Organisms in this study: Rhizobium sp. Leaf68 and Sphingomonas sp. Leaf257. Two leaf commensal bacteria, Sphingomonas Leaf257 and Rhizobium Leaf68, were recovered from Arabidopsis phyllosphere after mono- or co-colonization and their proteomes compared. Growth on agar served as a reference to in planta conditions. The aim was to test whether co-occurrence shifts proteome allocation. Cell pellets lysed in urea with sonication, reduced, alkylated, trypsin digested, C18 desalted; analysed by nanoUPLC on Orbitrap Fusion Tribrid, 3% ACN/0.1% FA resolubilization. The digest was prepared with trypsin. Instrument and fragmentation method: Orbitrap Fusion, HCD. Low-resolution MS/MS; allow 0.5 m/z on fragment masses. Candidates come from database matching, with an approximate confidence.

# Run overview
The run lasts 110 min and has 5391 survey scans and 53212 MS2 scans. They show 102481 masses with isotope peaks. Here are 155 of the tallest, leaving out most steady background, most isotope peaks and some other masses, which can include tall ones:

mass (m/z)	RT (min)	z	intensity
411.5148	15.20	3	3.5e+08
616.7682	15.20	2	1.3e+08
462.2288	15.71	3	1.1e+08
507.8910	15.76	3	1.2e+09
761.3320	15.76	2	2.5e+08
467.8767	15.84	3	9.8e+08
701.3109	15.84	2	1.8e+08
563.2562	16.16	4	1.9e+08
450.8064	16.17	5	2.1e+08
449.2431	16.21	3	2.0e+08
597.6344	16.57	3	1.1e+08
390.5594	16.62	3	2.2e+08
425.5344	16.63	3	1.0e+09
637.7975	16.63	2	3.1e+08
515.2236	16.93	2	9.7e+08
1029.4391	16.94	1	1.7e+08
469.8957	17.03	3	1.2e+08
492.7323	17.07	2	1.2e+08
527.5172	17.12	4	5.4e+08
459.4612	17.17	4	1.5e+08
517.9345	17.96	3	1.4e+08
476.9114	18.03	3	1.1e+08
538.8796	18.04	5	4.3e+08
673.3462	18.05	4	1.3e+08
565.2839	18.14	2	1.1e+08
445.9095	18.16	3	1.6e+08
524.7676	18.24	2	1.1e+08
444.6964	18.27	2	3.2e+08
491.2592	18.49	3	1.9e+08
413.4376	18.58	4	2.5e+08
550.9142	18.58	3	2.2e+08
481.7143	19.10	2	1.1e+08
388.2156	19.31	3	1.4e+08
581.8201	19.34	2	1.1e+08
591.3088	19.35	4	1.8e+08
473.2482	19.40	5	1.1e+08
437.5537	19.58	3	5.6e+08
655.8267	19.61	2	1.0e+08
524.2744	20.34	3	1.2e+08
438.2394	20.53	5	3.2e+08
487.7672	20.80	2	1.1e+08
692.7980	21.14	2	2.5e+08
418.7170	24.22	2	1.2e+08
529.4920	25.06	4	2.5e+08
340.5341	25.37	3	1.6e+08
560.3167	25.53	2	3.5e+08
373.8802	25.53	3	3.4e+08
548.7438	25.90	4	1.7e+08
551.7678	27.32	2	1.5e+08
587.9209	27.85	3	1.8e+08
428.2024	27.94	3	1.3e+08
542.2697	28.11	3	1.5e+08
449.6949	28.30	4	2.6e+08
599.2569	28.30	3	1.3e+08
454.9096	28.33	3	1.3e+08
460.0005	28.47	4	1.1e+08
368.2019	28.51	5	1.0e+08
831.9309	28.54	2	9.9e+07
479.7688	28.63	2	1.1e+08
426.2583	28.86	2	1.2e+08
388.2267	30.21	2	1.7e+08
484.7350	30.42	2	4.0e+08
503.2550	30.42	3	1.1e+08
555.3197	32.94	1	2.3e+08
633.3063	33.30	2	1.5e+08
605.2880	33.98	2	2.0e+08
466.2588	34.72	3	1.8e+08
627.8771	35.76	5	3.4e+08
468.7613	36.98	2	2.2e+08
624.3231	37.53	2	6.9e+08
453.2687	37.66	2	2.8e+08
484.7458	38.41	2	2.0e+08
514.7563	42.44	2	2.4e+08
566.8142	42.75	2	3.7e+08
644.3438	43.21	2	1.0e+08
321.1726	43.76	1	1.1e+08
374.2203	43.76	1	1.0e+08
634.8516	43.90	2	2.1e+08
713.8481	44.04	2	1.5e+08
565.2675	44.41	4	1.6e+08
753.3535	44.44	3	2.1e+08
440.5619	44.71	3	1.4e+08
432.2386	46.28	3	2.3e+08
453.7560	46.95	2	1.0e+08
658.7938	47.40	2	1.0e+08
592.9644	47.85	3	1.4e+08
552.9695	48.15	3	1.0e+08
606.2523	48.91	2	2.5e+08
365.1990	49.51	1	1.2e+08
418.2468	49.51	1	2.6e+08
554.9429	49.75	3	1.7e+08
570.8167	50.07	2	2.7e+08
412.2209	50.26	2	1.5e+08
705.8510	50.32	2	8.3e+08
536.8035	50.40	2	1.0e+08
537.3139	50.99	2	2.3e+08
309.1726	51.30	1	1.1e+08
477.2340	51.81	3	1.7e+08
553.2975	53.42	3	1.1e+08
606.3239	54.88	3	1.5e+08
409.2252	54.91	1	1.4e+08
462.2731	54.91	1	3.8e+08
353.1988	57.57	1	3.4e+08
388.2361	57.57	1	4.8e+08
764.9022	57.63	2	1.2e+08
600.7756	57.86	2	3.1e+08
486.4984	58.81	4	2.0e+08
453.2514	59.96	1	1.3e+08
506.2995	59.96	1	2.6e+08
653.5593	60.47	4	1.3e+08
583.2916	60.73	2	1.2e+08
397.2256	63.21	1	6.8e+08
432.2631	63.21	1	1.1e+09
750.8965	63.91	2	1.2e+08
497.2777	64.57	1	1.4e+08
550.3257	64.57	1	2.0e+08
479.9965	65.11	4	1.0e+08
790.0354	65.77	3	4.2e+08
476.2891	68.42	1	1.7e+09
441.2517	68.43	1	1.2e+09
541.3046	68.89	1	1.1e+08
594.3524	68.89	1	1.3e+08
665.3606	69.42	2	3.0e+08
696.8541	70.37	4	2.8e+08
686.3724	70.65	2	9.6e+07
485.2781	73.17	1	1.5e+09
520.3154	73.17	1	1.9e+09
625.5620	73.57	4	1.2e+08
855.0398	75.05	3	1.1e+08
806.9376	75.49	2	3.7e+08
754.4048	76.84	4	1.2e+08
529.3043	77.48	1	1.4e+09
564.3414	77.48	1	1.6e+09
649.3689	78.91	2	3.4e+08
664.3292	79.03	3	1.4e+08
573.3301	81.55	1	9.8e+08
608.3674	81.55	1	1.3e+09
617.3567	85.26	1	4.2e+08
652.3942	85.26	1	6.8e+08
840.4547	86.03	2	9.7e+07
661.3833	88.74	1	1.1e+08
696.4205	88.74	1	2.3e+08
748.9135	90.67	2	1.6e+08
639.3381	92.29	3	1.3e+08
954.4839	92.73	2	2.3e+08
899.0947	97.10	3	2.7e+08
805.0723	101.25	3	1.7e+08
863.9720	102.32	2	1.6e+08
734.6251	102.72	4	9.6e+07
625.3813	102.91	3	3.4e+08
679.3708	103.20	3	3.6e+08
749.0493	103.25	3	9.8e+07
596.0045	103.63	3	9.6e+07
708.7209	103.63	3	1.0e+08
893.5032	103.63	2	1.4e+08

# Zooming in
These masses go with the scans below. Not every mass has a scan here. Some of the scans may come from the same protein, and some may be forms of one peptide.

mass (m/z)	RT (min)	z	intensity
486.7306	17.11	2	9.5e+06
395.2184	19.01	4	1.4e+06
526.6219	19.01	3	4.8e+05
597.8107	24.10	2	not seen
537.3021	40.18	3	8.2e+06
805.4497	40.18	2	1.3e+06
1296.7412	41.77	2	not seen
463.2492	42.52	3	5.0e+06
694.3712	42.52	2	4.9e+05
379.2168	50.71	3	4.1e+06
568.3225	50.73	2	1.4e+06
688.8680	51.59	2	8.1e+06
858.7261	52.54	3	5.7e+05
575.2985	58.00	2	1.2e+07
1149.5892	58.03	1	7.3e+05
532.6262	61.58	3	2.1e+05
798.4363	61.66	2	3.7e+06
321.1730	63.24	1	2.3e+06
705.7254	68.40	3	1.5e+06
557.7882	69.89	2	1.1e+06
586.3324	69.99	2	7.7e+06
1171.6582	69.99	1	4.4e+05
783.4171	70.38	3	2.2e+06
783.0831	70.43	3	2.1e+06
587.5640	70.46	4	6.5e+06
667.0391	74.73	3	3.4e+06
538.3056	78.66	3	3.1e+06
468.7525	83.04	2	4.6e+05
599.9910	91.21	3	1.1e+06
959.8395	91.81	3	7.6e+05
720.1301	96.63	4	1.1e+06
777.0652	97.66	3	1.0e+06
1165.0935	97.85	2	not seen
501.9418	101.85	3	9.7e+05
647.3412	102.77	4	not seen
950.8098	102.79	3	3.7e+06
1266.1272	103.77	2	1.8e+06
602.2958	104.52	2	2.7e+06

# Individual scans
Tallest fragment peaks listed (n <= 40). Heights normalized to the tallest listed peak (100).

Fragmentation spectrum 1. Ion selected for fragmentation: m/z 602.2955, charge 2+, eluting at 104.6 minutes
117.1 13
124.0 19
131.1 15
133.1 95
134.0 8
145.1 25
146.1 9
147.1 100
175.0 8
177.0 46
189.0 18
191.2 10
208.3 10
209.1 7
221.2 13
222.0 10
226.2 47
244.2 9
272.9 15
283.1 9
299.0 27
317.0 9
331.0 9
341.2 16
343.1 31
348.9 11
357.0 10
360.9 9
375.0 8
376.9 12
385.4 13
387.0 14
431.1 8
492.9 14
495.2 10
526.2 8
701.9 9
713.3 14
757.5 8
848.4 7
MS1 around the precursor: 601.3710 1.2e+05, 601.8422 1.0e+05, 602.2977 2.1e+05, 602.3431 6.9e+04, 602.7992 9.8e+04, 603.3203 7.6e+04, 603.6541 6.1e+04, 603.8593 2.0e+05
What each peak is: nothing assigned
Proposed sequence: no reliable match

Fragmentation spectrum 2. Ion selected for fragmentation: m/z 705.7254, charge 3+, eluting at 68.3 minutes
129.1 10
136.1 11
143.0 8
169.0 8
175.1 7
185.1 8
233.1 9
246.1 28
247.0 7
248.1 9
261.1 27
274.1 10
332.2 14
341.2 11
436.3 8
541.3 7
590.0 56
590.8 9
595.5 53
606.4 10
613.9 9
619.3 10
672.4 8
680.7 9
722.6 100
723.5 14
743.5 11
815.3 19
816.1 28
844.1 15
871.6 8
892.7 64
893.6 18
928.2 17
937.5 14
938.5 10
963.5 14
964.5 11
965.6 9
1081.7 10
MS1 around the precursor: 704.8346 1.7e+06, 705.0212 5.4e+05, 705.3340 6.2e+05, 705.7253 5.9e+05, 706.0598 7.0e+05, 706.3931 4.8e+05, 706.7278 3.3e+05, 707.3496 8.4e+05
What each peak is: 175.1 [y1]; 274.1 [y2]; 743.5 [y6]; 871.6 [y7]; 436.3 [y7++]; 1081.7 [y9]; 541.3 [y9++]; 590.0 [y10++]; 722.6 [y13++]; 815.3 [y15++]; 844.1 [y16++]; 892.7 [y17++]; 595.5 [y17+++]; 928.2 [y18++]; 619.3 [y18+++]; 261.1 [b2]; 332.2 [b3]; 672.4 [b7]; 937.5 [b10]; 613.9 [b13-H2O++]; 233.1 [a2]; 136.1 [imm. Y]; 938.5 [b10 isotope]
Proposed sequence: YPAPGGEPPAPPLKQIEVVR
Confidence: confident
From: 2-polyprenylphenol 6-hydroxylase (ubiB, A0ABU5LPB3, Sphingomonas sanguinis)

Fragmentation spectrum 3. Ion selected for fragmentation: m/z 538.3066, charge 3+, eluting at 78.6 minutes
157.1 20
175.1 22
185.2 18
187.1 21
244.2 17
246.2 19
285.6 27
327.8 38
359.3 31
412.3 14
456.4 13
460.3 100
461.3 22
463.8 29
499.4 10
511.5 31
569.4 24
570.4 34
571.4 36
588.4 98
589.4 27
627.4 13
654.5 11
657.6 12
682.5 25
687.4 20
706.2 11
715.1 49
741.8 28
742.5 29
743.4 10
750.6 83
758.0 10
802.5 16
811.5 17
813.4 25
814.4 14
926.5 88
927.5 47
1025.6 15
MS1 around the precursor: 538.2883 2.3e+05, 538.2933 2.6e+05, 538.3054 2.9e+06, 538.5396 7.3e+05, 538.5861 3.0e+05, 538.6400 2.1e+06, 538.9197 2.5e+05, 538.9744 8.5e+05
What each peak is: 175.1 [y1]; 246.2 [y2]; 359.3 [y3]; 460.3 [y4]; 588.4 [y5]; 687.4 [y6]; 802.5 [y7]; 657.6 [y11++]; 715.1 [y12++]; 750.6 [y13++]; 185.2 [b2]; 456.4 [b4]; 569.4 [b5]; 682.5 [b6]; 811.5 [b7]; 926.5 [b8]; 463.8 [b8++]; 1025.6 [b9]; 571.4 [y5-NH3]; 654.5 [a6]; 157.1 [y1-H2O or a2]; 570.4 [y5-H2O or y10-H2O++]; 461.3 [y4 isotope]; 589.4 [y5 isotope]; 927.5 [b8 isotope]
Proposed sequence: IADRLIEDVQTLAR
Confidence: confident
From: 2-polyprenylphenol 6-hydroxylase (ubiB, A0ABU5LPB3, Sphingomonas sanguinis)

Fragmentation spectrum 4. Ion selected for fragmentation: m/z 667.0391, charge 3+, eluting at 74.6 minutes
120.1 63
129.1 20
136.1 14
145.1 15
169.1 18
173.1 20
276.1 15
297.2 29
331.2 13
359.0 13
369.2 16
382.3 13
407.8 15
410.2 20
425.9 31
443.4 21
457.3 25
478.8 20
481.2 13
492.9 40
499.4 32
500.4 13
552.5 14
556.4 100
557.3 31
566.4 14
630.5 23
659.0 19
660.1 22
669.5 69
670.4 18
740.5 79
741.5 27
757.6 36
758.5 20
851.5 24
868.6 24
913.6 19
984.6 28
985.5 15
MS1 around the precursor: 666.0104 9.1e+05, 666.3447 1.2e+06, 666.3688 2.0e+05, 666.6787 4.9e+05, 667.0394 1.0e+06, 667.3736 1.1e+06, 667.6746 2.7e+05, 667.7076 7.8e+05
What each peak is: 331.2 [y3]; 499.4 [y5]; 556.4 [y6]; 669.5 [y7]; 740.5 [y8]; 868.6 [y9]; 913.6 [b9]; 457.3 [b9++]; 984.6 [b10]; 492.9 [b10++]; 566.4 [b11++]; 630.5 [b12++]; 129.1 [y1-H2O]; 851.5 [y9-NH3]; 169.1 [a2]; 120.1 [imm. F]; 136.1 [imm. Y]; 500.4 [y5 isotope]; 557.3 [y6 isotope]; 670.4 [y7 isotope]; 741.5 [y8 isotope]; 985.5 [b10 isotope]
Proposed sequence: VPAKPAYADAFQAIGPAAIK
Confidence: probable
From: 2-polyprenylphenol 6-hydroxylase (ubiB, A0ABU5LPB3, Sphingomonas sanguinis)

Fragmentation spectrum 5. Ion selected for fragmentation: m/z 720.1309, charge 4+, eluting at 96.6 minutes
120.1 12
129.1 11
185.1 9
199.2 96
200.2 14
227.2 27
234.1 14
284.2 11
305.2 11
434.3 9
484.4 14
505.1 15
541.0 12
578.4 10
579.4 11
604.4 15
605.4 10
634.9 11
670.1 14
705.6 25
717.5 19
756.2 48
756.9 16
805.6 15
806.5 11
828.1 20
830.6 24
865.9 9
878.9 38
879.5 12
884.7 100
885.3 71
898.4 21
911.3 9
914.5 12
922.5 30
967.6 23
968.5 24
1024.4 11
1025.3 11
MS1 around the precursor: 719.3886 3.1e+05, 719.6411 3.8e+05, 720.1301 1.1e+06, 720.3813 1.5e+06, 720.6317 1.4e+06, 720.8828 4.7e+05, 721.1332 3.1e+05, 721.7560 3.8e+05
What each peak is: 234.1 [y2]; 305.2 [y3]; 434.3 [y4]; 505.1 [y5]; 604.4 [y6]; 717.5 [y7]; 830.6 [y8]; 967.6 [y9]; 484.4 [y9++]; 541.0 [y10++]; 670.1 [y12++]; 705.6 [y13++]; 756.2 [y14++]; 805.6 [y15++]; 828.1 [y22+++]; 884.7 [y24+++]; 922.5 [y25+++]; 227.2 [b2]; 284.2 [b3]; 634.9 [b11++]; 1024.4 [b18++]; 129.1 [y1-H2O]; 879.5 [b8-NH3]; 199.2 [a2]
Proposed sequence: LLGLNRDNEDQVTAEELHLIVAEASK
Confidence: confident
From: Hemolysin family protein (N4G62_16520, A0ABU5LUL7, Sphingomonas sanguinis)

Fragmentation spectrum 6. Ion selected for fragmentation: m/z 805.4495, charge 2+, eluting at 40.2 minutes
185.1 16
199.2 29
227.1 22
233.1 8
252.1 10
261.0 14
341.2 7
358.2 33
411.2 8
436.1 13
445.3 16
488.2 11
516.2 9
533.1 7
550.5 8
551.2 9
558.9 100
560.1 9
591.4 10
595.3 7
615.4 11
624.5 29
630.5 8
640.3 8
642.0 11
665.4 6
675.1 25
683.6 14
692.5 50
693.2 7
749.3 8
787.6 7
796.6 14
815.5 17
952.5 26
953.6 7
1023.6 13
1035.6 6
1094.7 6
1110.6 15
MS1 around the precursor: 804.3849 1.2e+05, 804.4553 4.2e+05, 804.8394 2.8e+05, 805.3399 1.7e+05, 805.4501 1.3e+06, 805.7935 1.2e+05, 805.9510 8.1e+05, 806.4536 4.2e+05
What each peak is: 261.0 [y2]; 358.2 [y3]; 445.3 [y4]; 516.2 [y5]; 615.4 [y6]; 815.5 [y8]; 952.5 [y9]; 1023.6 [y10]; 1110.6 [y11]; 591.4 [y12++]; 642.0 [y13++]; 692.5 [y14++]; 227.1 [b2]; 1094.7 [b11]; 341.2 [y3-NH3]; 683.6 [y14-H2O++]; 411.2 [b4-H2O]; 640.3 [b7-H2O]; 199.2 [a2]; 630.5 [a7]; 796.6 [precursor-H2O++]; 953.6 [y9 isotope]
Proposed sequence: IITTASAHSLVASPNK
Confidence: confident
From: 3-hydroxybutyrate dehydrogenase (HKX05_17415, A0A7Y7UQ49, Sphingomonas sanguinis)

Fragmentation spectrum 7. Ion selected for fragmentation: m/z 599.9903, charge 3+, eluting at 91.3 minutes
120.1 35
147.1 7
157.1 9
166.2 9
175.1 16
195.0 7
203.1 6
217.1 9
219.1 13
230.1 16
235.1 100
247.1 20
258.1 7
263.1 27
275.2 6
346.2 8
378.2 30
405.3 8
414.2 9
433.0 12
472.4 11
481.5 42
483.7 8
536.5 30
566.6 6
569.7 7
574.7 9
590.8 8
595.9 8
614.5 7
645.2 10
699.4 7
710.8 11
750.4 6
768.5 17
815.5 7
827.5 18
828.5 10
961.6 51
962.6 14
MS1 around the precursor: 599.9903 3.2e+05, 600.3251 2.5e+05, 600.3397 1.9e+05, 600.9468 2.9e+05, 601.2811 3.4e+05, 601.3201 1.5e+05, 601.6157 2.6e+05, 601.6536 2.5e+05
What each peak is: 147.1 [y1]; 275.2 [y2]; 614.5 [y5]; 433.0 [y7++]; 961.6 [y8]; 481.5 [y8++]; 595.9 [y10++]; 645.2 [y11++]; 710.8 [y12++]; 768.5 [y13++]; 263.1 [b2]; 378.2 [b3]; 258.1 [y2-NH3]; 235.1 [a2]; 120.1 [imm. F]; 962.6 [y8 isotope]
Proposed sequence: DFDMVTQPHLLLLQK
Confidence: confident
From: 2-polyprenylphenol 6-hydroxylase (ubiB, A0ABU5LPB3, Sphingomonas sanguinis)

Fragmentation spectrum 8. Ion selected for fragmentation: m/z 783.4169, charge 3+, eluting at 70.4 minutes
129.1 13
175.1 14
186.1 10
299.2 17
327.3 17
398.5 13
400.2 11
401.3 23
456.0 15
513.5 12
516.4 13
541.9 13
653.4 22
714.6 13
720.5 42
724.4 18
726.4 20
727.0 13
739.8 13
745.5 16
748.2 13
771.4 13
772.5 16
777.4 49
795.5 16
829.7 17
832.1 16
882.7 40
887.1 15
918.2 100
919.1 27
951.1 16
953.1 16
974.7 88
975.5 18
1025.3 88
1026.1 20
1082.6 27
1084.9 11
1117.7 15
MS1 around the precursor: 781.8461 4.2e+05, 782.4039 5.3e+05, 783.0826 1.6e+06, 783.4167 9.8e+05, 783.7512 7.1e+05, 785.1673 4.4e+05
What each peak is: 175.1 [y1]; 401.3 [y3]; 516.4 [y4]; 653.4 [y5]; 327.3 [y5++]; 724.4 [y6]; 795.5 [y7]; 398.5 [y7++]; 456.0 [y8++]; 1082.6 [y10]; 541.9 [y10++]; 832.1 [y15++]; 882.7 [y16++]; 918.2 [y17++]; 974.7 [y18++]; 1025.3 [y19++]; 1117.7 [y21++]; 299.2 [b3]; 400.2 [b4]; 513.5 [y9++ or b5]
Proposed sequence: LGQTLATRPDLVGDDAAHDLLR at M+1
Confidence: confident
From: 2-polyprenylphenol 6-hydroxylase (ubiB, A0ABU5LPB3, Sphingomonas sanguinis)

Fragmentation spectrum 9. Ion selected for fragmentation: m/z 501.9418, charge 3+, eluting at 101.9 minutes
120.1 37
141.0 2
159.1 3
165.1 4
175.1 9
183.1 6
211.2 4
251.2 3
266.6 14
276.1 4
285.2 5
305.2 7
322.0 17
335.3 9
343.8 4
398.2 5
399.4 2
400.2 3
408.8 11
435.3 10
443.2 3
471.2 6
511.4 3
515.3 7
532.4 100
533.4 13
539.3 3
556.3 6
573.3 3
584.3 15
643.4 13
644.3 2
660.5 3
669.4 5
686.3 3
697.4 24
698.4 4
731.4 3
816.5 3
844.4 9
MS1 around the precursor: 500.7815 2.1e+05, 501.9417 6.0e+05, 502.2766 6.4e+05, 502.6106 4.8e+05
What each peak is: 175.1 [y1]; 322.0 [y2]; 435.3 [y3]; 532.4 [y4]; 266.6 [y4++]; 660.5 [y5]; 471.2 [b4]; 584.3 [b5]; 697.4 [b6]; 844.4 [b7]; 305.2 [y2-NH3]; 515.3 [y4-NH3]; 643.4 [y5-NH3]; 159.1 [a2]; 443.2 [a4]; 556.3 [a5]; 120.1 [imm. F]; 533.4 [y4 isotope]; 644.3 [y5-NH3 isotope]; 698.4 [b6 isotope]
Proposed sequence: GEFHLLFQPIFR
Confidence: confident
From: EAL domain-containing protein (N4G62_08955, A0ABU5LQD1, Sphingomonas sanguinis)

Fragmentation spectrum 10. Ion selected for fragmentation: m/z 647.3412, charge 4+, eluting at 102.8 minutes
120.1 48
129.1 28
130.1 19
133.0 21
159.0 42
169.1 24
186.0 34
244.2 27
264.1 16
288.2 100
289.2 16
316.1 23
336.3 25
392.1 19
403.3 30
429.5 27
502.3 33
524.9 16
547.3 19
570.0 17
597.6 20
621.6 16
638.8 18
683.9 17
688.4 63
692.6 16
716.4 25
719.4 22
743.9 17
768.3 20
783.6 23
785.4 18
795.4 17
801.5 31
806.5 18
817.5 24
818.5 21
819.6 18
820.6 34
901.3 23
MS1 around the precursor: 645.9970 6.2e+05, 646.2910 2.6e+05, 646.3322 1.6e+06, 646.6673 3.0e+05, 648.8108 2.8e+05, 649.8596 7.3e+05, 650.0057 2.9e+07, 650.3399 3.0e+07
What each peak is: nothing assigned
Proposed sequence: none found

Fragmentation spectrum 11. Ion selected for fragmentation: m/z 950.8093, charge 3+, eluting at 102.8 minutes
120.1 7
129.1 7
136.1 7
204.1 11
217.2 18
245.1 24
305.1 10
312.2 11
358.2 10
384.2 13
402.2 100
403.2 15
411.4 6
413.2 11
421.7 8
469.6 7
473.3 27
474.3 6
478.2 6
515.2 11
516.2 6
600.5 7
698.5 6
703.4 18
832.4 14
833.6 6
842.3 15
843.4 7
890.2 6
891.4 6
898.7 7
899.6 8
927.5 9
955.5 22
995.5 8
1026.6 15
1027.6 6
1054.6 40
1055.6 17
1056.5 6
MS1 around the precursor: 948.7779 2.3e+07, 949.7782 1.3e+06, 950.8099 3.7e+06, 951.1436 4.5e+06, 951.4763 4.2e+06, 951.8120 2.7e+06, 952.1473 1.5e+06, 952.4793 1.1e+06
What each peak is: 204.1 [y2]; 305.1 [y3]; 402.2 [y4]; 515.2 [y5]; 703.4 [y7]; 832.4 [y8]; 995.5 [y9]; 842.3 [b7]; 421.7 [b7++]; 955.5 [b8]; 478.2 [b8++]; 1054.6 [b9]; 129.1 [y1-H2O]; 384.2 [y4-H2O]; 927.5 [a8]; 1026.6 [a9]; 120.1 [imm. F]; 403.2 [y4 isotope]; 833.6 [y8 isotope]; 843.4 [b7 isotope]; 1055.6 [b9 isotope]
Proposed sequence: YRFGNFGIVPFIDAGNSYESTLPTGK
Confidence: probable
From: BamA/TamA family outer membrane protein (N4G62_08230, A0ABU5LQK2, Sphingomonas sanguinis)

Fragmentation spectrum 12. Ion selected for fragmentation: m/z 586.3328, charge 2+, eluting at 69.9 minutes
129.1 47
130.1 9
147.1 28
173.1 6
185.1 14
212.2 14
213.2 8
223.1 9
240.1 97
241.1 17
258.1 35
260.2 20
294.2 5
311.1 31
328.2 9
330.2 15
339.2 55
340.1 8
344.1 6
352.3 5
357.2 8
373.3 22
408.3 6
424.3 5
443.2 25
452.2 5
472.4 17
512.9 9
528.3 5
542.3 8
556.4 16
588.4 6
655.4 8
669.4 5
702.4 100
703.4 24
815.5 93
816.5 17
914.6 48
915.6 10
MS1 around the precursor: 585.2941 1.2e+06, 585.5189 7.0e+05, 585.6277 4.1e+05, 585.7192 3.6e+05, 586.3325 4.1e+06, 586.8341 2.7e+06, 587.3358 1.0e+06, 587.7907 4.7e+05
What each peak is: 147.1 [y1]; 260.2 [y2]; 373.3 [y3]; 472.4 [y4]; 294.2 [y5++]; 702.4 [y6]; 815.5 [y7]; 408.3 [y7++]; 914.6 [y8]; 258.1 [b2]; 357.2 [b3]; 129.1 [y1-H2O]; 512.9 [y9-H2O++]; 240.1 [b2-H2O]; 339.2 [b3-H2O]; 452.2 [b4-H2O]; 703.4 [y6 isotope]; 816.5 [y7 isotope]; 915.6 [y8 isotope]
Proposed sequence: EQVIDDVLLK
Confidence: confident
From: 3-hydroxybutyrate dehydrogenase (HKX05_17415, A0A7Y7UQ49, Sphingomonas sanguinis)

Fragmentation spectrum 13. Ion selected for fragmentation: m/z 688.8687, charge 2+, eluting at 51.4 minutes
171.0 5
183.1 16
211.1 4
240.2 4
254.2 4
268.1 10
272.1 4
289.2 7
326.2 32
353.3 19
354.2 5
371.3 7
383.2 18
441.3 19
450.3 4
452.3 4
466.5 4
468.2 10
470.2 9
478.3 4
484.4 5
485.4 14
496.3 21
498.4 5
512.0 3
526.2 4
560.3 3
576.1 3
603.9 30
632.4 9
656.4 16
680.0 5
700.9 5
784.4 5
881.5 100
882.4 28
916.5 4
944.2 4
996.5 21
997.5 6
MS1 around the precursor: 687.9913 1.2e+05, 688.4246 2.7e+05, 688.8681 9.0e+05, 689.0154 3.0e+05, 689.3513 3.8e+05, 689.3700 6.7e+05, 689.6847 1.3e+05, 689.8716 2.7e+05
What each peak is: 289.2 [y3]; 485.4 [y5]; 656.4 [y7]; 784.4 [y8]; 881.5 [y9]; 441.3 [y9++]; 996.5 [y10]; 603.9 [y12++]; 632.4 [y13++]; 171.0 [b2]; 268.1 [b3]; 496.3 [b5]; 272.1 [y3-NH3]; 371.3 [y4-NH3]; 478.3 [b5-H2O]; 240.2 [a3]; 353.3 [a4]; 468.2 [y5-NH3 or a5]; 680.0 [precursor-H2O++]; 882.4 [y9 isotope]; 997.5 [y10 isotope]
Proposed sequence: LGPLDPQGNPVGGR
Confidence: confident
From: BamA/TamA family outer membrane protein (N4G62_08230, A0ABU5LQK2, Sphingomonas sanguinis)

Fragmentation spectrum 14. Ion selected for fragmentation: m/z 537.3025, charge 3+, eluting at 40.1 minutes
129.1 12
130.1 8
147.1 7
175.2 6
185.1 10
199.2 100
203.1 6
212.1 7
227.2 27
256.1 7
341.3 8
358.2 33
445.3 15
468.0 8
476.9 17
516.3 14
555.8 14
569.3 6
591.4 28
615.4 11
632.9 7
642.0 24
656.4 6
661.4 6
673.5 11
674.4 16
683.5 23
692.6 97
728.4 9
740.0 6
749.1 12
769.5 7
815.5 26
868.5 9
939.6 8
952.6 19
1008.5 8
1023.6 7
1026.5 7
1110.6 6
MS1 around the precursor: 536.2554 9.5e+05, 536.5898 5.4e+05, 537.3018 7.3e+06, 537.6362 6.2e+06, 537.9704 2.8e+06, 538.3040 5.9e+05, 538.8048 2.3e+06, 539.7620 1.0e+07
The same neutral mass as scan 6, in a different charge state and at about the same time. The peaks in common include that scan's y6, y8, y9, y10, y11, y12++, y13++ and y14++.
What each peak is: 147.1 [y1]; 358.2 [y3]; 445.3 [y4]; 516.3 [y5]; 615.4 [y6]; 728.4 [y7]; 815.5 [y8]; 952.6 [y9]; 476.9 [y9++]; 1023.6 [y10]; 1110.6 [y11]; 555.8 [y11++]; 591.4 [y12++]; 642.0 [y13++]; 692.6 [y14++]; 749.1 [y15++]; 227.2 [b2]; 129.1 [y1-H2O]; 341.3 [y3-NH3]; 468.0 [y9-H2O++]; 632.9 [y13-H2O++]; 683.5 [y14-H2O++]; 740.0 [y15-H2O++]; 569.3 [b6-H2O]; 199.2 [a2]
Proposed sequence: IITTASAHSLVASPNK
Confidence: confident
From: 3-hydroxybutyrate dehydrogenase (HKX05_17415, A0A7Y7UQ49, Sphingomonas sanguinis)

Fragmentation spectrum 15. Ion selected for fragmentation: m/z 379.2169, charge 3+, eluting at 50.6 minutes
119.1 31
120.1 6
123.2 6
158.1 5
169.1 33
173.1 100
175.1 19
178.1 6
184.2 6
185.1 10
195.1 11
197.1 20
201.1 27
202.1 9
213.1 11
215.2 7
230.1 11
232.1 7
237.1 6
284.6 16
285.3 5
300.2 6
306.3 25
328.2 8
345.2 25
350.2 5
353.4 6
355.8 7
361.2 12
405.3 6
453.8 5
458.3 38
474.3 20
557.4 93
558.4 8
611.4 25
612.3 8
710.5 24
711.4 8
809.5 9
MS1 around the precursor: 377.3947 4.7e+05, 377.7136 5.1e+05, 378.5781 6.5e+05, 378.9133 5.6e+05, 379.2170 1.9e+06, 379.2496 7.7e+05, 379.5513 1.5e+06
What each peak is: 175.1 [y1]; 361.2 [y2]; 474.3 [y3]; 611.4 [y4]; 306.3 [y4++]; 710.5 [y5]; 355.8 [y5++]; 809.5 [y6]; 405.3 [y6++]; 453.8 [y7++]; 230.1 [b2]; 158.1 [y1-NH3]; 213.1 [b2-NH3]; 612.3 [y4 isotope]; 711.4 [y5 isotope]
Proposed sequence: TQPVVHLWR
Confidence: confident
From: 2-polyprenylphenol 6-hydroxylase (ubiB, A0ABU5LPB3, Sphingomonas sanguinis)

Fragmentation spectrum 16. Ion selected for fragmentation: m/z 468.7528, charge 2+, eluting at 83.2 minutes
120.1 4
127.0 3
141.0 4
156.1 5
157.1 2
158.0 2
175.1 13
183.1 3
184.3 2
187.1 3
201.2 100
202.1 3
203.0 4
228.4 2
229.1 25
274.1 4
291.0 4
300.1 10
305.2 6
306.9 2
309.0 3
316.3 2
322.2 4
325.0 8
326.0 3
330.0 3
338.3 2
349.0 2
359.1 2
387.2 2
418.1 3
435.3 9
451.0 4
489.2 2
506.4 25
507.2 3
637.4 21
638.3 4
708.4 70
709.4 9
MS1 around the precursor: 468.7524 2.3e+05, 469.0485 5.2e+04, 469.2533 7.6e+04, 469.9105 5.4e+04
What each peak is: 175.1 [y1]; 322.2 [y2]; 435.3 [y3]; 506.4 [y4]; 637.4 [y5]; 708.4 [y6]; 229.1 [b2]; 300.1 [b3]; 158.0 [y1-NH3]; 305.2 [y2-NH3]; 489.2 [y4-NH3]; 201.2 [a2]; 120.1 [imm. F]; 507.2 [y4 isotope]; 638.3 [y5 isotope]; 709.4 [y6 isotope]
Proposed sequence: DIAMALFR
Confidence: confident
From: Hemolysin family protein (N4G62_16520, A0ABU5LUL7, Sphingomonas sanguinis)

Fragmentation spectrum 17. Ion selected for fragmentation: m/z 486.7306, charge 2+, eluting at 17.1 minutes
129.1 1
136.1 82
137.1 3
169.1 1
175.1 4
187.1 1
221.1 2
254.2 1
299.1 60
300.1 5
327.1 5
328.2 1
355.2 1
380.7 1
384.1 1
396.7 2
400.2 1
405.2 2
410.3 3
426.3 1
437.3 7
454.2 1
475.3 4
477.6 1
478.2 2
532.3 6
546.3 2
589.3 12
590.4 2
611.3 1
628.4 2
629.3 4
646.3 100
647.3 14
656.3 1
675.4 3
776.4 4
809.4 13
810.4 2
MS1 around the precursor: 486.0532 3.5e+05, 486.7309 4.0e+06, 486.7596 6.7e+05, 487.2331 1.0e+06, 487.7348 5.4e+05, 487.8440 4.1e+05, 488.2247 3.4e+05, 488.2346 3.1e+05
What each peak is: 175.1 [y1]; 475.3 [y5]; 532.3 [y6]; 589.3 [y7]; 646.3 [y8]; 809.4 [y9]; 405.2 [y9++]; 327.1 [b2]; 628.4 [y8-H2O]; 629.3 [y8-NH3]; 299.1 [a2]; 590.4 [y7 isotope]; 647.3 [y8 isotope]; 810.4 [y9 isotope]
Proposed sequence: YYGGGGGSVR
Confidence: confident
From: BamA/TamA family outer membrane protein (N4G62_08230, A0ABU5LQK2, Sphingomonas sanguinis)

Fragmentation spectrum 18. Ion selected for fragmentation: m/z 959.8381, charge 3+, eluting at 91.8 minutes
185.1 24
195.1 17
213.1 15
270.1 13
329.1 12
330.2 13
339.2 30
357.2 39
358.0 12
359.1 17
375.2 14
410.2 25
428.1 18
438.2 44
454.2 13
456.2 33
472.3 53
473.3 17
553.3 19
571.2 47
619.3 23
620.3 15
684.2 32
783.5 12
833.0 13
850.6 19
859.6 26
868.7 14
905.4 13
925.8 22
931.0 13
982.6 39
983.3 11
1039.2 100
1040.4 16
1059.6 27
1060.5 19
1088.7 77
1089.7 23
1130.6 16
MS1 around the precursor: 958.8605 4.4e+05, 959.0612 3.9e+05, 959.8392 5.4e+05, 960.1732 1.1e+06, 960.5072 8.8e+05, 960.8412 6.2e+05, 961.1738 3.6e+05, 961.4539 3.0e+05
What each peak is: 472.3 [y4]; 619.3 [y5]; 1059.6 [y9]; 1130.6 [y10]; 833.0 [y15++]; 868.7 [y16++]; 925.8 [y17++]; 982.6 [y18++]; 1039.2 [y19++]; 1088.7 [y20++]; 454.2 [y4-H2O]; 859.6 [y16-H2O++]; 213.1 [b2-H2O]; 270.1 [b3-H2O]; 456.2 [b5-H2O]; 571.2 [b6-H2O]; 783.5 [b8-H2O]; 357.2 [b4-H2O or y3-H2O]; 375.2 [y3 or b4]; 684.2 [y12++ or b7-H2O]; 473.3 [y4 isotope]; 1060.5 [y9 isotope]
Proposed sequence: ETGSVDIVINNAGIQHVAPITEFPVEK
Confidence: probable
From: 3-hydroxybutyrate dehydrogenase (HKX05_17415, A0A7Y7UQ49, Sphingomonas sanguinis)

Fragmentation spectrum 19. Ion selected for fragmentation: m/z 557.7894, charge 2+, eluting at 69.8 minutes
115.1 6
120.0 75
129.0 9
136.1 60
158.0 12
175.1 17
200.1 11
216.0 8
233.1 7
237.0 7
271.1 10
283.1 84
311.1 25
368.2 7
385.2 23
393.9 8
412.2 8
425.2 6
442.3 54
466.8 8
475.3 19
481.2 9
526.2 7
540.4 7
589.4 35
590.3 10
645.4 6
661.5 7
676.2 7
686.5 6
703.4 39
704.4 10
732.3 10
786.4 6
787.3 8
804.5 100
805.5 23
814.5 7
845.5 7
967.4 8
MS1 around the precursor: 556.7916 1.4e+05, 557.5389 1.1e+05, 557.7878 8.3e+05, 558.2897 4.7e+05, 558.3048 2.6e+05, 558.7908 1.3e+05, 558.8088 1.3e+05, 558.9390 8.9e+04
What each peak is: 175.1 [y1]; 385.2 [y3]; 442.3 [y4]; 589.4 [y5]; 703.4 [y6]; 804.5 [y7]; 967.4 [y8]; 311.1 [b2]; 412.2 [b3]; 526.2 [b4]; 158.0 [y1-NH3]; 271.1 [y2-NH3]; 368.2 [y3-NH3]; 425.2 [y4-NH3]; 686.5 [y6-NH3]; 786.4 [y7-H2O]; 787.3 [y7-NH3]; 393.9 [y7-H2O++]; 475.3 [y8-H2O++]; 283.1 [a2]; 645.4 [a5]; 136.1 [imm. Y]; 590.3 [y5 isotope]; 704.4 [y6 isotope]; 805.5 [y7 isotope]
Proposed sequence: FYTNFGPLR
Confidence: confident
From: BamA/TamA family outer membrane protein (N4G62_08230, A0ABU5LQK2, Sphingomonas sanguinis)

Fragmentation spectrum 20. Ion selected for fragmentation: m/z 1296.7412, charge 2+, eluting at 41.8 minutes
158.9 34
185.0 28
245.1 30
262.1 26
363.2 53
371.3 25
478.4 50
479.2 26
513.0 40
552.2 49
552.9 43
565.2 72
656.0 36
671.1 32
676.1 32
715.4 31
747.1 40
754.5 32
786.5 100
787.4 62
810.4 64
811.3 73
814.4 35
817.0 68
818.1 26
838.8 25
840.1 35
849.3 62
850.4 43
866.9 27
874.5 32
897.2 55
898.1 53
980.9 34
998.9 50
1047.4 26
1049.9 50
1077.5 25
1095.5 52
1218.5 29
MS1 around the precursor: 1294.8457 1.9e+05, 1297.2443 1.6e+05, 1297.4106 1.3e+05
What each peak is: nothing assigned
Proposed sequence: unknown

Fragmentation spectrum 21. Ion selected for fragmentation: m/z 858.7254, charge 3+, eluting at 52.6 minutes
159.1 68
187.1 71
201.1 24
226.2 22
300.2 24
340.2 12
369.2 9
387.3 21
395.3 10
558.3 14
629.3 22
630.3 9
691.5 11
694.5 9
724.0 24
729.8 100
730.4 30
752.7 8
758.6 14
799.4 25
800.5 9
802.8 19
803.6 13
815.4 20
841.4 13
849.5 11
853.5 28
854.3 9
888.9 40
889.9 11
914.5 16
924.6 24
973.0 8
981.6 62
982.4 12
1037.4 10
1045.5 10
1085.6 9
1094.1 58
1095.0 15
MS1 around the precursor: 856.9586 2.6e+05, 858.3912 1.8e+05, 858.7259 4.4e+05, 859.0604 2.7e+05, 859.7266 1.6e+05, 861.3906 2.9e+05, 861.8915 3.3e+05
What each peak is: nothing assigned
Proposed sequence: no peptide assigned

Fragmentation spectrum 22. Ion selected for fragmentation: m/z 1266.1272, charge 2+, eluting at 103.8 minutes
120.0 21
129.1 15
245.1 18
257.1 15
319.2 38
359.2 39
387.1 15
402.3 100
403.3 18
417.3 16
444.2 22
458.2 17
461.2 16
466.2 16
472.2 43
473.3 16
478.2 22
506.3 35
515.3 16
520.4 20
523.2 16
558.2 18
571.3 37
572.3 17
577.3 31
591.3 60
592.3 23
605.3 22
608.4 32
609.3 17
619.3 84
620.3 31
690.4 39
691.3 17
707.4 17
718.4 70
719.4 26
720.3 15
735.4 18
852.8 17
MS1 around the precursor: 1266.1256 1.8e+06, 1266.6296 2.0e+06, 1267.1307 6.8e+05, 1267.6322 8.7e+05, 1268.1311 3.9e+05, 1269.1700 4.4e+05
Relative to scan 11, the neutral mass is about 319.17 Da lighter. Recurring here: that scan's y4 and y5. Shifted by that mass: scan 11's b7 to 523.2 (b5 here), b9 to 735.4 (b7 here).
What each peak is: 402.3 [y4]; 515.3 [y5]; 319.2 [b3]; 466.2 [b4]; 523.2 [b5]; 735.4 [b7]; 129.1 [y1-H2O]; 506.3 [b5-NH3]; 619.3 [b6-NH3]; 718.4 [b7-NH3]; 707.4 [a7]; 403.3 [y4 isotope]; 620.3 [b6-NH3 isotope]; 719.4 [b7-NH3 isotope]
Proposed sequence: FGNFGIVPFIDAGNSYESTLPTGK
Confidence: probable
From: BamA/TamA family outer membrane protein (N4G62_08230, A0ABU5LQK2, Sphingomonas sanguinis)

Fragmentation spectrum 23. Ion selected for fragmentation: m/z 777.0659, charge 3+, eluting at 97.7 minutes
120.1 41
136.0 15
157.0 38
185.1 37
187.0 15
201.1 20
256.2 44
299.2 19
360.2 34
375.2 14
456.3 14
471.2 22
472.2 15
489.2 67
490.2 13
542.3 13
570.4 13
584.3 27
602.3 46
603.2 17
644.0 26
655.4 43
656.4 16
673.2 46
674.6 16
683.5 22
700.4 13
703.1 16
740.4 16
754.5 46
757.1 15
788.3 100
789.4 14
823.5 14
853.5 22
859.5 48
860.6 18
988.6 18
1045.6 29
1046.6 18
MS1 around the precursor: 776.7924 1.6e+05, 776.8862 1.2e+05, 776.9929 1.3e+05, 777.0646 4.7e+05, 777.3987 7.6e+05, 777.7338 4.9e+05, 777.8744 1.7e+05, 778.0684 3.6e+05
What each peak is: 360.2 [y3]; 489.2 [y4]; 602.3 [y5]; 673.2 [y6]; 788.3 [y7]; 859.5 [y8]; 988.6 [y9]; 1045.6 [y10]; 185.1 [b2]; 256.2 [b3]; 456.3 [b5]; 584.3 [b7]; 655.4 [b8]; 754.5 [b9]; 853.5 [b10]; 471.2 [y4-H2O]; 299.2 [a4]; 157.0 [a2 or y1-H2O]; 120.1 [imm. F]; 490.2 [y4 isotope]; 603.2 [y5 isotope]; 656.4 [b8 isotope]; 789.4 [y7 isotope]; 860.6 [y8 isotope]; 1046.6 [y10 isotope]
Proposed sequence: ALAAEGAAVVLNGFGEADAIEANR
Confidence: confident
From: a variant or close relative of 3-hydroxybutyrate dehydrogenase (HKX05_17415, A0A7Y7UQ49, Sphingomonas sanguinis)

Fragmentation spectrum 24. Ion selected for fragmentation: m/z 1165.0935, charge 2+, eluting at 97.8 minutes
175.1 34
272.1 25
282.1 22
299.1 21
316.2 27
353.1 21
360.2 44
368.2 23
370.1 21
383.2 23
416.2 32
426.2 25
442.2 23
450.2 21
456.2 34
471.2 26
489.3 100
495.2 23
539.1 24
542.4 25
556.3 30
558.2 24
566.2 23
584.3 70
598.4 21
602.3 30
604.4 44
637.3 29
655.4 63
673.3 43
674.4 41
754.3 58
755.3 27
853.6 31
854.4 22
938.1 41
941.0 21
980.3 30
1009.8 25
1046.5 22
The same neutral mass as scan 23, in a different charge state and at about the same time. Recurring here: that scan's b7, b8, b9, b10, y3, y4, y5 and y6.
What each peak is: 175.1 [y1]; 360.2 [y3]; 489.3 [y4]; 602.3 [y5]; 673.3 [y6]; 456.2 [b5]; 584.3 [b7]; 655.4 [b8]; 754.3 [b9]; 853.6 [b10]; 272.1 [y2-NH3]; 471.2 [y4-H2O]; 495.2 [b6-H2O]; 566.2 [b7-H2O]; 637.3 [b8-H2O]; 556.3 [a7]; 755.3 [b9 isotope]
Proposed sequence: ALAAEGAAVVLNGFGEADAIEANR
Confidence: probable
From: a variant or close relative of 3-hydroxybutyrate dehydrogenase (HKX05_17415, A0A7Y7UQ49, Sphingomonas sanguinis)

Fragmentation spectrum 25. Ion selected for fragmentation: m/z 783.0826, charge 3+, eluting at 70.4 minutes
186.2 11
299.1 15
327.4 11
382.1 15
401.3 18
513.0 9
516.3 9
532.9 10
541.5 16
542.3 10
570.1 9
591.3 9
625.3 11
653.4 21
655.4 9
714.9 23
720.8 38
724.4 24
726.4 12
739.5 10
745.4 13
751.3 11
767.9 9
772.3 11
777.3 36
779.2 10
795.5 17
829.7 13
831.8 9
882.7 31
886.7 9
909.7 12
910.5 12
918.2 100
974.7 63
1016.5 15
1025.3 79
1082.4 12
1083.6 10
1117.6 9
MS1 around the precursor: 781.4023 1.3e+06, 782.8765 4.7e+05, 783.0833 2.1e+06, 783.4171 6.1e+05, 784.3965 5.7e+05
What each peak is: 401.3 [y3]; 516.3 [y4]; 653.4 [y5]; 327.4 [y5++]; 724.4 [y6]; 795.5 [y7]; 910.5 [y8]; 1082.4 [y10]; 591.3 [y11++]; 882.7 [y16++]; 918.2 [y17++]; 974.7 [y18++]; 1025.3 [y19++]; 726.4 [y20+++]; 1117.6 [y21++]; 299.1 [b3]; 767.9 [b15-H2O++]
Proposed sequence: LGQTLATRPDLVGDDAAHDLLR
Confidence: confident
From: 2-polyprenylphenol 6-hydroxylase (ubiB, A0ABU5LPB3, Sphingomonas sanguinis)

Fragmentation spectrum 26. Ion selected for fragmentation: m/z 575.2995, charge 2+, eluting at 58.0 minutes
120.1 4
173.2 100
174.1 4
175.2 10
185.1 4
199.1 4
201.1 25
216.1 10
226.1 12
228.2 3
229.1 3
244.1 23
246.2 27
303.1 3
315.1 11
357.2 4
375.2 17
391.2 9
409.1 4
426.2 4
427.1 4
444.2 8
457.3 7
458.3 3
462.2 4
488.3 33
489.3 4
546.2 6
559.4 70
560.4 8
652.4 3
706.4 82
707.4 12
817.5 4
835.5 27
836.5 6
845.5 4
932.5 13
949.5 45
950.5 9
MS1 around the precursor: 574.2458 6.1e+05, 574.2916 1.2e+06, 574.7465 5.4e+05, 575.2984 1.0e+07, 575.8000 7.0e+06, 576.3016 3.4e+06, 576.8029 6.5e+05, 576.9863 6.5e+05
What each peak is: 175.2 [y1]; 246.2 [y2]; 375.2 [y3]; 488.3 [y4]; 559.4 [y5]; 706.4 [y6]; 835.5 [y7]; 949.5 [y8]; 201.1 [b2]; 315.1 [b3]; 444.2 [b4]; 228.2 [y2-H2O]; 357.2 [y3-H2O]; 817.5 [y7-H2O]; 932.5 [y8-NH3]; 426.2 [b4-H2O]; 427.1 [b4-NH3]; 173.2 [a2]; 120.1 [imm. F]; 489.3 [y4 isotope]; 560.4 [y5 isotope]; 707.4 [y6 isotope]; 836.5 [y7 isotope]; 950.5 [y8 isotope]
Proposed sequence: SLNEFALEAR
Confidence: confident
From: BamA/TamA family outer membrane protein (N4G62_08230, A0ABU5LQK2, Sphingomonas sanguinis)

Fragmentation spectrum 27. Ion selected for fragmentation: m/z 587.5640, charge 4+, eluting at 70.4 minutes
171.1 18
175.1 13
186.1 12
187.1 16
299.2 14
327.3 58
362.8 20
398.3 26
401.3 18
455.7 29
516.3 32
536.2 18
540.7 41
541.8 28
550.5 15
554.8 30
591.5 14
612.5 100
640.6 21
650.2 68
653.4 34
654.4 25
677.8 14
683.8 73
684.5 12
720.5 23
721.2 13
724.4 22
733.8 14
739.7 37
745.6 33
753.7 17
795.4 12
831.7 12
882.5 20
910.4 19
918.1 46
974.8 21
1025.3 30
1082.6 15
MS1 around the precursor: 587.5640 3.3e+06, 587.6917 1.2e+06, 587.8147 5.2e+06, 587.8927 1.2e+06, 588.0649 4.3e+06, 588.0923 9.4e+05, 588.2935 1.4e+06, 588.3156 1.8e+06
The same neutral mass as scan 25, in a different charge state and at about the same time. Shared peaks include scan 25's y7, y8, y10, y11++, y16++, y17++, y18++ and y19++.
What each peak is: 175.1 [y1]; 401.3 [y3]; 516.3 [y4]; 653.4 [y5]; 327.3 [y5++]; 724.4 [y6]; 362.8 [y6++]; 795.4 [y7]; 398.3 [y7++]; 910.4 [y8]; 455.7 [y8++]; 1082.6 [y10]; 591.5 [y11++]; 753.7 [y14++]; 882.5 [y16++]; 918.1 [y17++]; 612.5 [y17+++]; 974.8 [y18++]; 650.2 [y18+++]; 1025.3 [y19++]; 683.8 [y19+++]; 745.6 [y21+++]; 171.1 [b2]; 299.2 [b3]
Proposed sequence: LGQTLATRPDLVGDDAAHDLLR
Confidence: confident
From: 2-polyprenylphenol 6-hydroxylase (ubiB, A0ABU5LPB3, Sphingomonas sanguinis)

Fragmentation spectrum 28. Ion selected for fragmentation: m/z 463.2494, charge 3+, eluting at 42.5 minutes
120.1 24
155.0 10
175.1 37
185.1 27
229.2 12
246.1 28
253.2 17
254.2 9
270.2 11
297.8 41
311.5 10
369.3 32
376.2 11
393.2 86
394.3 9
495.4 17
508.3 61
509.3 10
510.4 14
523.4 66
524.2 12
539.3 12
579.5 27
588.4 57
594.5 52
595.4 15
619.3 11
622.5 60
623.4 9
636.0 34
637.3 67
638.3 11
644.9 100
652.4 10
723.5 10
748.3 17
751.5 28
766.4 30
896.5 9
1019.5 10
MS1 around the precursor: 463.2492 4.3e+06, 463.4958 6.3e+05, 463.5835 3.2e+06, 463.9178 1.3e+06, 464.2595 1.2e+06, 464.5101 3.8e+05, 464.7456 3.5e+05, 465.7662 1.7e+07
What each peak is: 175.1 [y1]; 246.1 [y2]; 393.2 [y3]; 508.3 [y4]; 637.3 [y5]; 766.4 [y6]; 1019.5 [y9]; 510.4 [y9++]; 588.4 [y10++]; 644.9 [y11++]; 369.3 [b3]; 523.4 [b5]; 622.5 [b6]; 751.5 [b7]; 229.2 [y2-NH3]; 619.3 [y5-H2O]; 748.3 [y6-H2O]; 579.5 [y10-H2O++]; 636.0 [y11-H2O++]; 495.4 [a5]; 185.1 [a2 or b3++]; 376.2 [b7++ or y3-NH3]; 120.1 [imm. F]; 394.3 [y3 isotope]; 509.3 [y4 isotope]; 524.2 [b5 isotope]; 623.4 [b6 isotope]; 638.3 [y5 isotope]
Proposed sequence: VLRPGVEEDFAR
Confidence: confident
From: 2-polyprenylphenol 6-hydroxylase (ubiB, A0ABU5LPB3, Sphingomonas sanguinis)

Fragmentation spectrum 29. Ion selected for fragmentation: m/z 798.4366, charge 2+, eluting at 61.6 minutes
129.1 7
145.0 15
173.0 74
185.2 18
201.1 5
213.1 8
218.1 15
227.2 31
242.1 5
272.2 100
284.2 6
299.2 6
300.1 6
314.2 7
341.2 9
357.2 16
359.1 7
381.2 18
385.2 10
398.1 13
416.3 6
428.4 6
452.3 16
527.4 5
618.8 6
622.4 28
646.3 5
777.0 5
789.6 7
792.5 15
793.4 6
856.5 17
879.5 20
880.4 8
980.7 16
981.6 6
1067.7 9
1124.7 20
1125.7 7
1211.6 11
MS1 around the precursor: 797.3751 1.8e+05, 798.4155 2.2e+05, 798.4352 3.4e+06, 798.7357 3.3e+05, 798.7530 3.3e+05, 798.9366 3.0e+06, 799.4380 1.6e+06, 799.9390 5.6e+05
What each peak is: 218.1 [y2]; 381.2 [y3]; 452.3 [y4]; 622.4 [y6]; 792.5 [y8]; 879.5 [y9]; 980.7 [y10]; 1067.7 [y11]; 1124.7 [y12]; 1211.6 [y13]; 173.0 [b2]; 272.2 [b3]; 385.2 [b4]; 129.1 [y1-H2O]; 201.1 [y2-NH3]; 145.0 [a2]; 357.2 [a4]; 789.6 [precursor-H2O++]; 793.4 [y8 isotope]; 880.4 [y9 isotope]; 981.6 [y10 isotope]; 1125.7 [y12 isotope]
Proposed sequence: TAVISGSTSGIGLAYAK
Confidence: confident
From: 3-hydroxybutyrate dehydrogenase (HKX05_17415, A0A7Y7UQ49, Sphingomonas sanguinis)

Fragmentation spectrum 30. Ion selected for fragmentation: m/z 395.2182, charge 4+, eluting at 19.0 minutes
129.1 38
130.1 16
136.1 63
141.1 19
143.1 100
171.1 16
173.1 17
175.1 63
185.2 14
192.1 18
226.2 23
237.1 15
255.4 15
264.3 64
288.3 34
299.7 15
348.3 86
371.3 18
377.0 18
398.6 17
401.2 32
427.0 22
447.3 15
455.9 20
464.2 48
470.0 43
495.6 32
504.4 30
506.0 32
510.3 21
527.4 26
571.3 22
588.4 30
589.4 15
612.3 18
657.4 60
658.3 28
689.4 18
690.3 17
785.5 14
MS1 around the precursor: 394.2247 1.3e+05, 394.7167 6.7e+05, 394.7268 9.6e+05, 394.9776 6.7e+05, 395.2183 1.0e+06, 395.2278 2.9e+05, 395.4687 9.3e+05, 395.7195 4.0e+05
What each peak is: 175.1 [y1]; 527.4 [y4]; 264.3 [y4++]; 299.7 [y5++]; 348.3 [y6++]; 398.6 [y7++]; 455.9 [y8++]; 504.4 [y9++]; 427.0 [y11+++]; 470.0 [y12+++]; 171.1 [b2]; 571.3 [b5]; 510.3 [y4-NH3]; 143.1 [a2]
Proposed sequence: GIERDPNTPAPVRR
Confidence: probable
From: 2-polyprenylphenol 6-hydroxylase (ubiB, A0ABU5LPB3, Sphingomonas sanguinis)

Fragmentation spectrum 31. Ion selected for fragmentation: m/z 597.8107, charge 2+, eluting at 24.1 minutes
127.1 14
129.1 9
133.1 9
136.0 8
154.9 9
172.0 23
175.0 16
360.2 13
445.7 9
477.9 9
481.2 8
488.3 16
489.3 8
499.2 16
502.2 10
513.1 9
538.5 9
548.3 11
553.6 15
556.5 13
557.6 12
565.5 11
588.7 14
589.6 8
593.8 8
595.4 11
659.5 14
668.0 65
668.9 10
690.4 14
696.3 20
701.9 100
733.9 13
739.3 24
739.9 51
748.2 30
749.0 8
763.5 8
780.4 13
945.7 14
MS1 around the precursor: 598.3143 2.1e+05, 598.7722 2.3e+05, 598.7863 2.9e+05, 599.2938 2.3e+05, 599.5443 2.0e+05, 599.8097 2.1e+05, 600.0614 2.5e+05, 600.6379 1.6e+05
What each peak is: nothing assigned
Proposed sequence: none found

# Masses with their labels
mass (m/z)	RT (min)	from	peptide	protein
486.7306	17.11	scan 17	YYGGGGGSVR	BamA/TamA family outer membrane protein (A0ABU5LQK2)
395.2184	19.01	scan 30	GIERDPNTPAPVRR	ubiB
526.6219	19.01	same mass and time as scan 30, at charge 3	GIERDPNTPAPVRR	ubiB
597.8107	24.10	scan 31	unlabelled	-
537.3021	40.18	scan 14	IITTASAHSLVASPNK	3-hydroxybutyrate dehydrogenase (A0A7Y7UQ49)
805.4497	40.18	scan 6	IITTASAHSLVASPNK	3-hydroxybutyrate dehydrogenase (A0A7Y7UQ49)
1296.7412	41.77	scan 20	unlabelled	-
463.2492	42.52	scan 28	VLRPGVEEDFAR	ubiB
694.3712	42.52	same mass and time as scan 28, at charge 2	VLRPGVEEDFAR	ubiB
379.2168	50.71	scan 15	TQPVVHLWR	ubiB
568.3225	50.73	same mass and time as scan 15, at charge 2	TQPVVHLWR	ubiB
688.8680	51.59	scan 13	LGPLDPQGNPVGGR	BamA/TamA family outer membrane protein (A0ABU5LQK2)
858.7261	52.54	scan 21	unlabelled	-
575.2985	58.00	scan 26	SLNEFALEAR	BamA/TamA family outer membrane protein (A0ABU5LQK2)
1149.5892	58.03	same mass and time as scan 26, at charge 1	SLNEFALEAR	BamA/TamA family outer membrane protein (A0ABU5LQK2)
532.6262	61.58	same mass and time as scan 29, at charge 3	TAVISGSTSGIGLAYAK	3-hydroxybutyrate dehydrogenase (A0A7Y7UQ49)
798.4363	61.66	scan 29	TAVISGSTSGIGLAYAK	3-hydroxybutyrate dehydrogenase (A0A7Y7UQ49)
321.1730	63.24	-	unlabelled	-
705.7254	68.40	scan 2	YPAPGGEPPAPPLKQIEVVR	ubiB
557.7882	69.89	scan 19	FYTNFGPLR	BamA/TamA family outer membrane protein (A0ABU5LQK2)
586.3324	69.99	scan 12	EQVIDDVLLK	3-hydroxybutyrate dehydrogenase (A0A7Y7UQ49)
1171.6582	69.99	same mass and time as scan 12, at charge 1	EQVIDDVLLK	3-hydroxybutyrate dehydrogenase (A0A7Y7UQ49)
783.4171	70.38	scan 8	LGQTLATRPDLVGDDAAHDLLR at M+1	ubiB
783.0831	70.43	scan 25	LGQTLATRPDLVGDDAAHDLLR	ubiB
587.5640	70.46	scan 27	LGQTLATRPDLVGDDAAHDLLR	ubiB
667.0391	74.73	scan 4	VPAKPAYADAFQAIGPAAIK	ubiB
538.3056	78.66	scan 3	IADRLIEDVQTLAR	ubiB
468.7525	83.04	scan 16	DIAMALFR	Hemolysin family protein (A0ABU5LUL7)
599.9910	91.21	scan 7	DFDMVTQPHLLLLQK	ubiB
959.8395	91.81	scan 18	ETGSVDIVINNAGIQHVAPITEFPVEK	3-hydroxybutyrate dehydrogenase (A0A7Y7UQ49)
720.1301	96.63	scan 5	LLGLNRDNEDQVTAEELHLIVAEASK	Hemolysin family protein (A0ABU5LUL7)
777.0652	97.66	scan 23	ALAAEGAAVVLNGFGEADAIEANR	a variant or close relative of 3-hydroxybutyrate dehydrogenase (A0A7Y7UQ49)
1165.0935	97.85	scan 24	ALAAEGAAVVLNGFGEADAIEANR	a variant or close relative of 3-hydroxybutyrate dehydrogenase (A0A7Y7UQ49)
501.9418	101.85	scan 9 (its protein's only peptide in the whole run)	GEFHLLFQPIFR	EAL domain-containing protein (A0ABU5LQD1) (rests on one peptide)
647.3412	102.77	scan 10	unlabelled	-
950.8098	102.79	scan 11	YRFGNFGIVPFIDAGNSYESTLPTGK	BamA/TamA family outer membrane protein (A0ABU5LQK2)
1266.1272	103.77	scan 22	FGNFGIVPFIDAGNSYESTLPTGK	BamA/TamA family outer membrane protein (A0ABU5LQK2)
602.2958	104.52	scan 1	unlabelled	-

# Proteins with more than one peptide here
- Scans 2, 3, 4, 7, 8, 15, 25, 27, 28 and 30: 8 peptides of 2-polyprenylphenol 6-hydroxylase (ubiB, A0ABU5LPB3, Sphingomonas sanguinis). These scans cover residues 2-10, 26-39, 50-91, 151-162, 386-400, 440-453 and 465-484 of its 511 residues.
- Scans 5 and 16: 2 peptides of Hemolysin family protein (N4G62_16520, A0ABU5LUL7, Sphingomonas sanguinis). These scans cover residues 172-197 and 272-279 of its 433 residues.
- Scans 6, 12, 14, 18, 23, 24 and 29: 5 peptides of 3-hydroxybutyrate dehydrogenase (HKX05_17415, A0A7Y7UQ49, Sphingomonas sanguinis) or of its close relatives.
- Scans 11, 13, 17, 19, 22 and 26: 6 peptides of BamA/TamA family outer membrane protein (N4G62_08230, A0ABU5LQK2, Sphingomonas sanguinis). These scans cover residues 626-635, 642-691 and 703-711 of its 737 residues.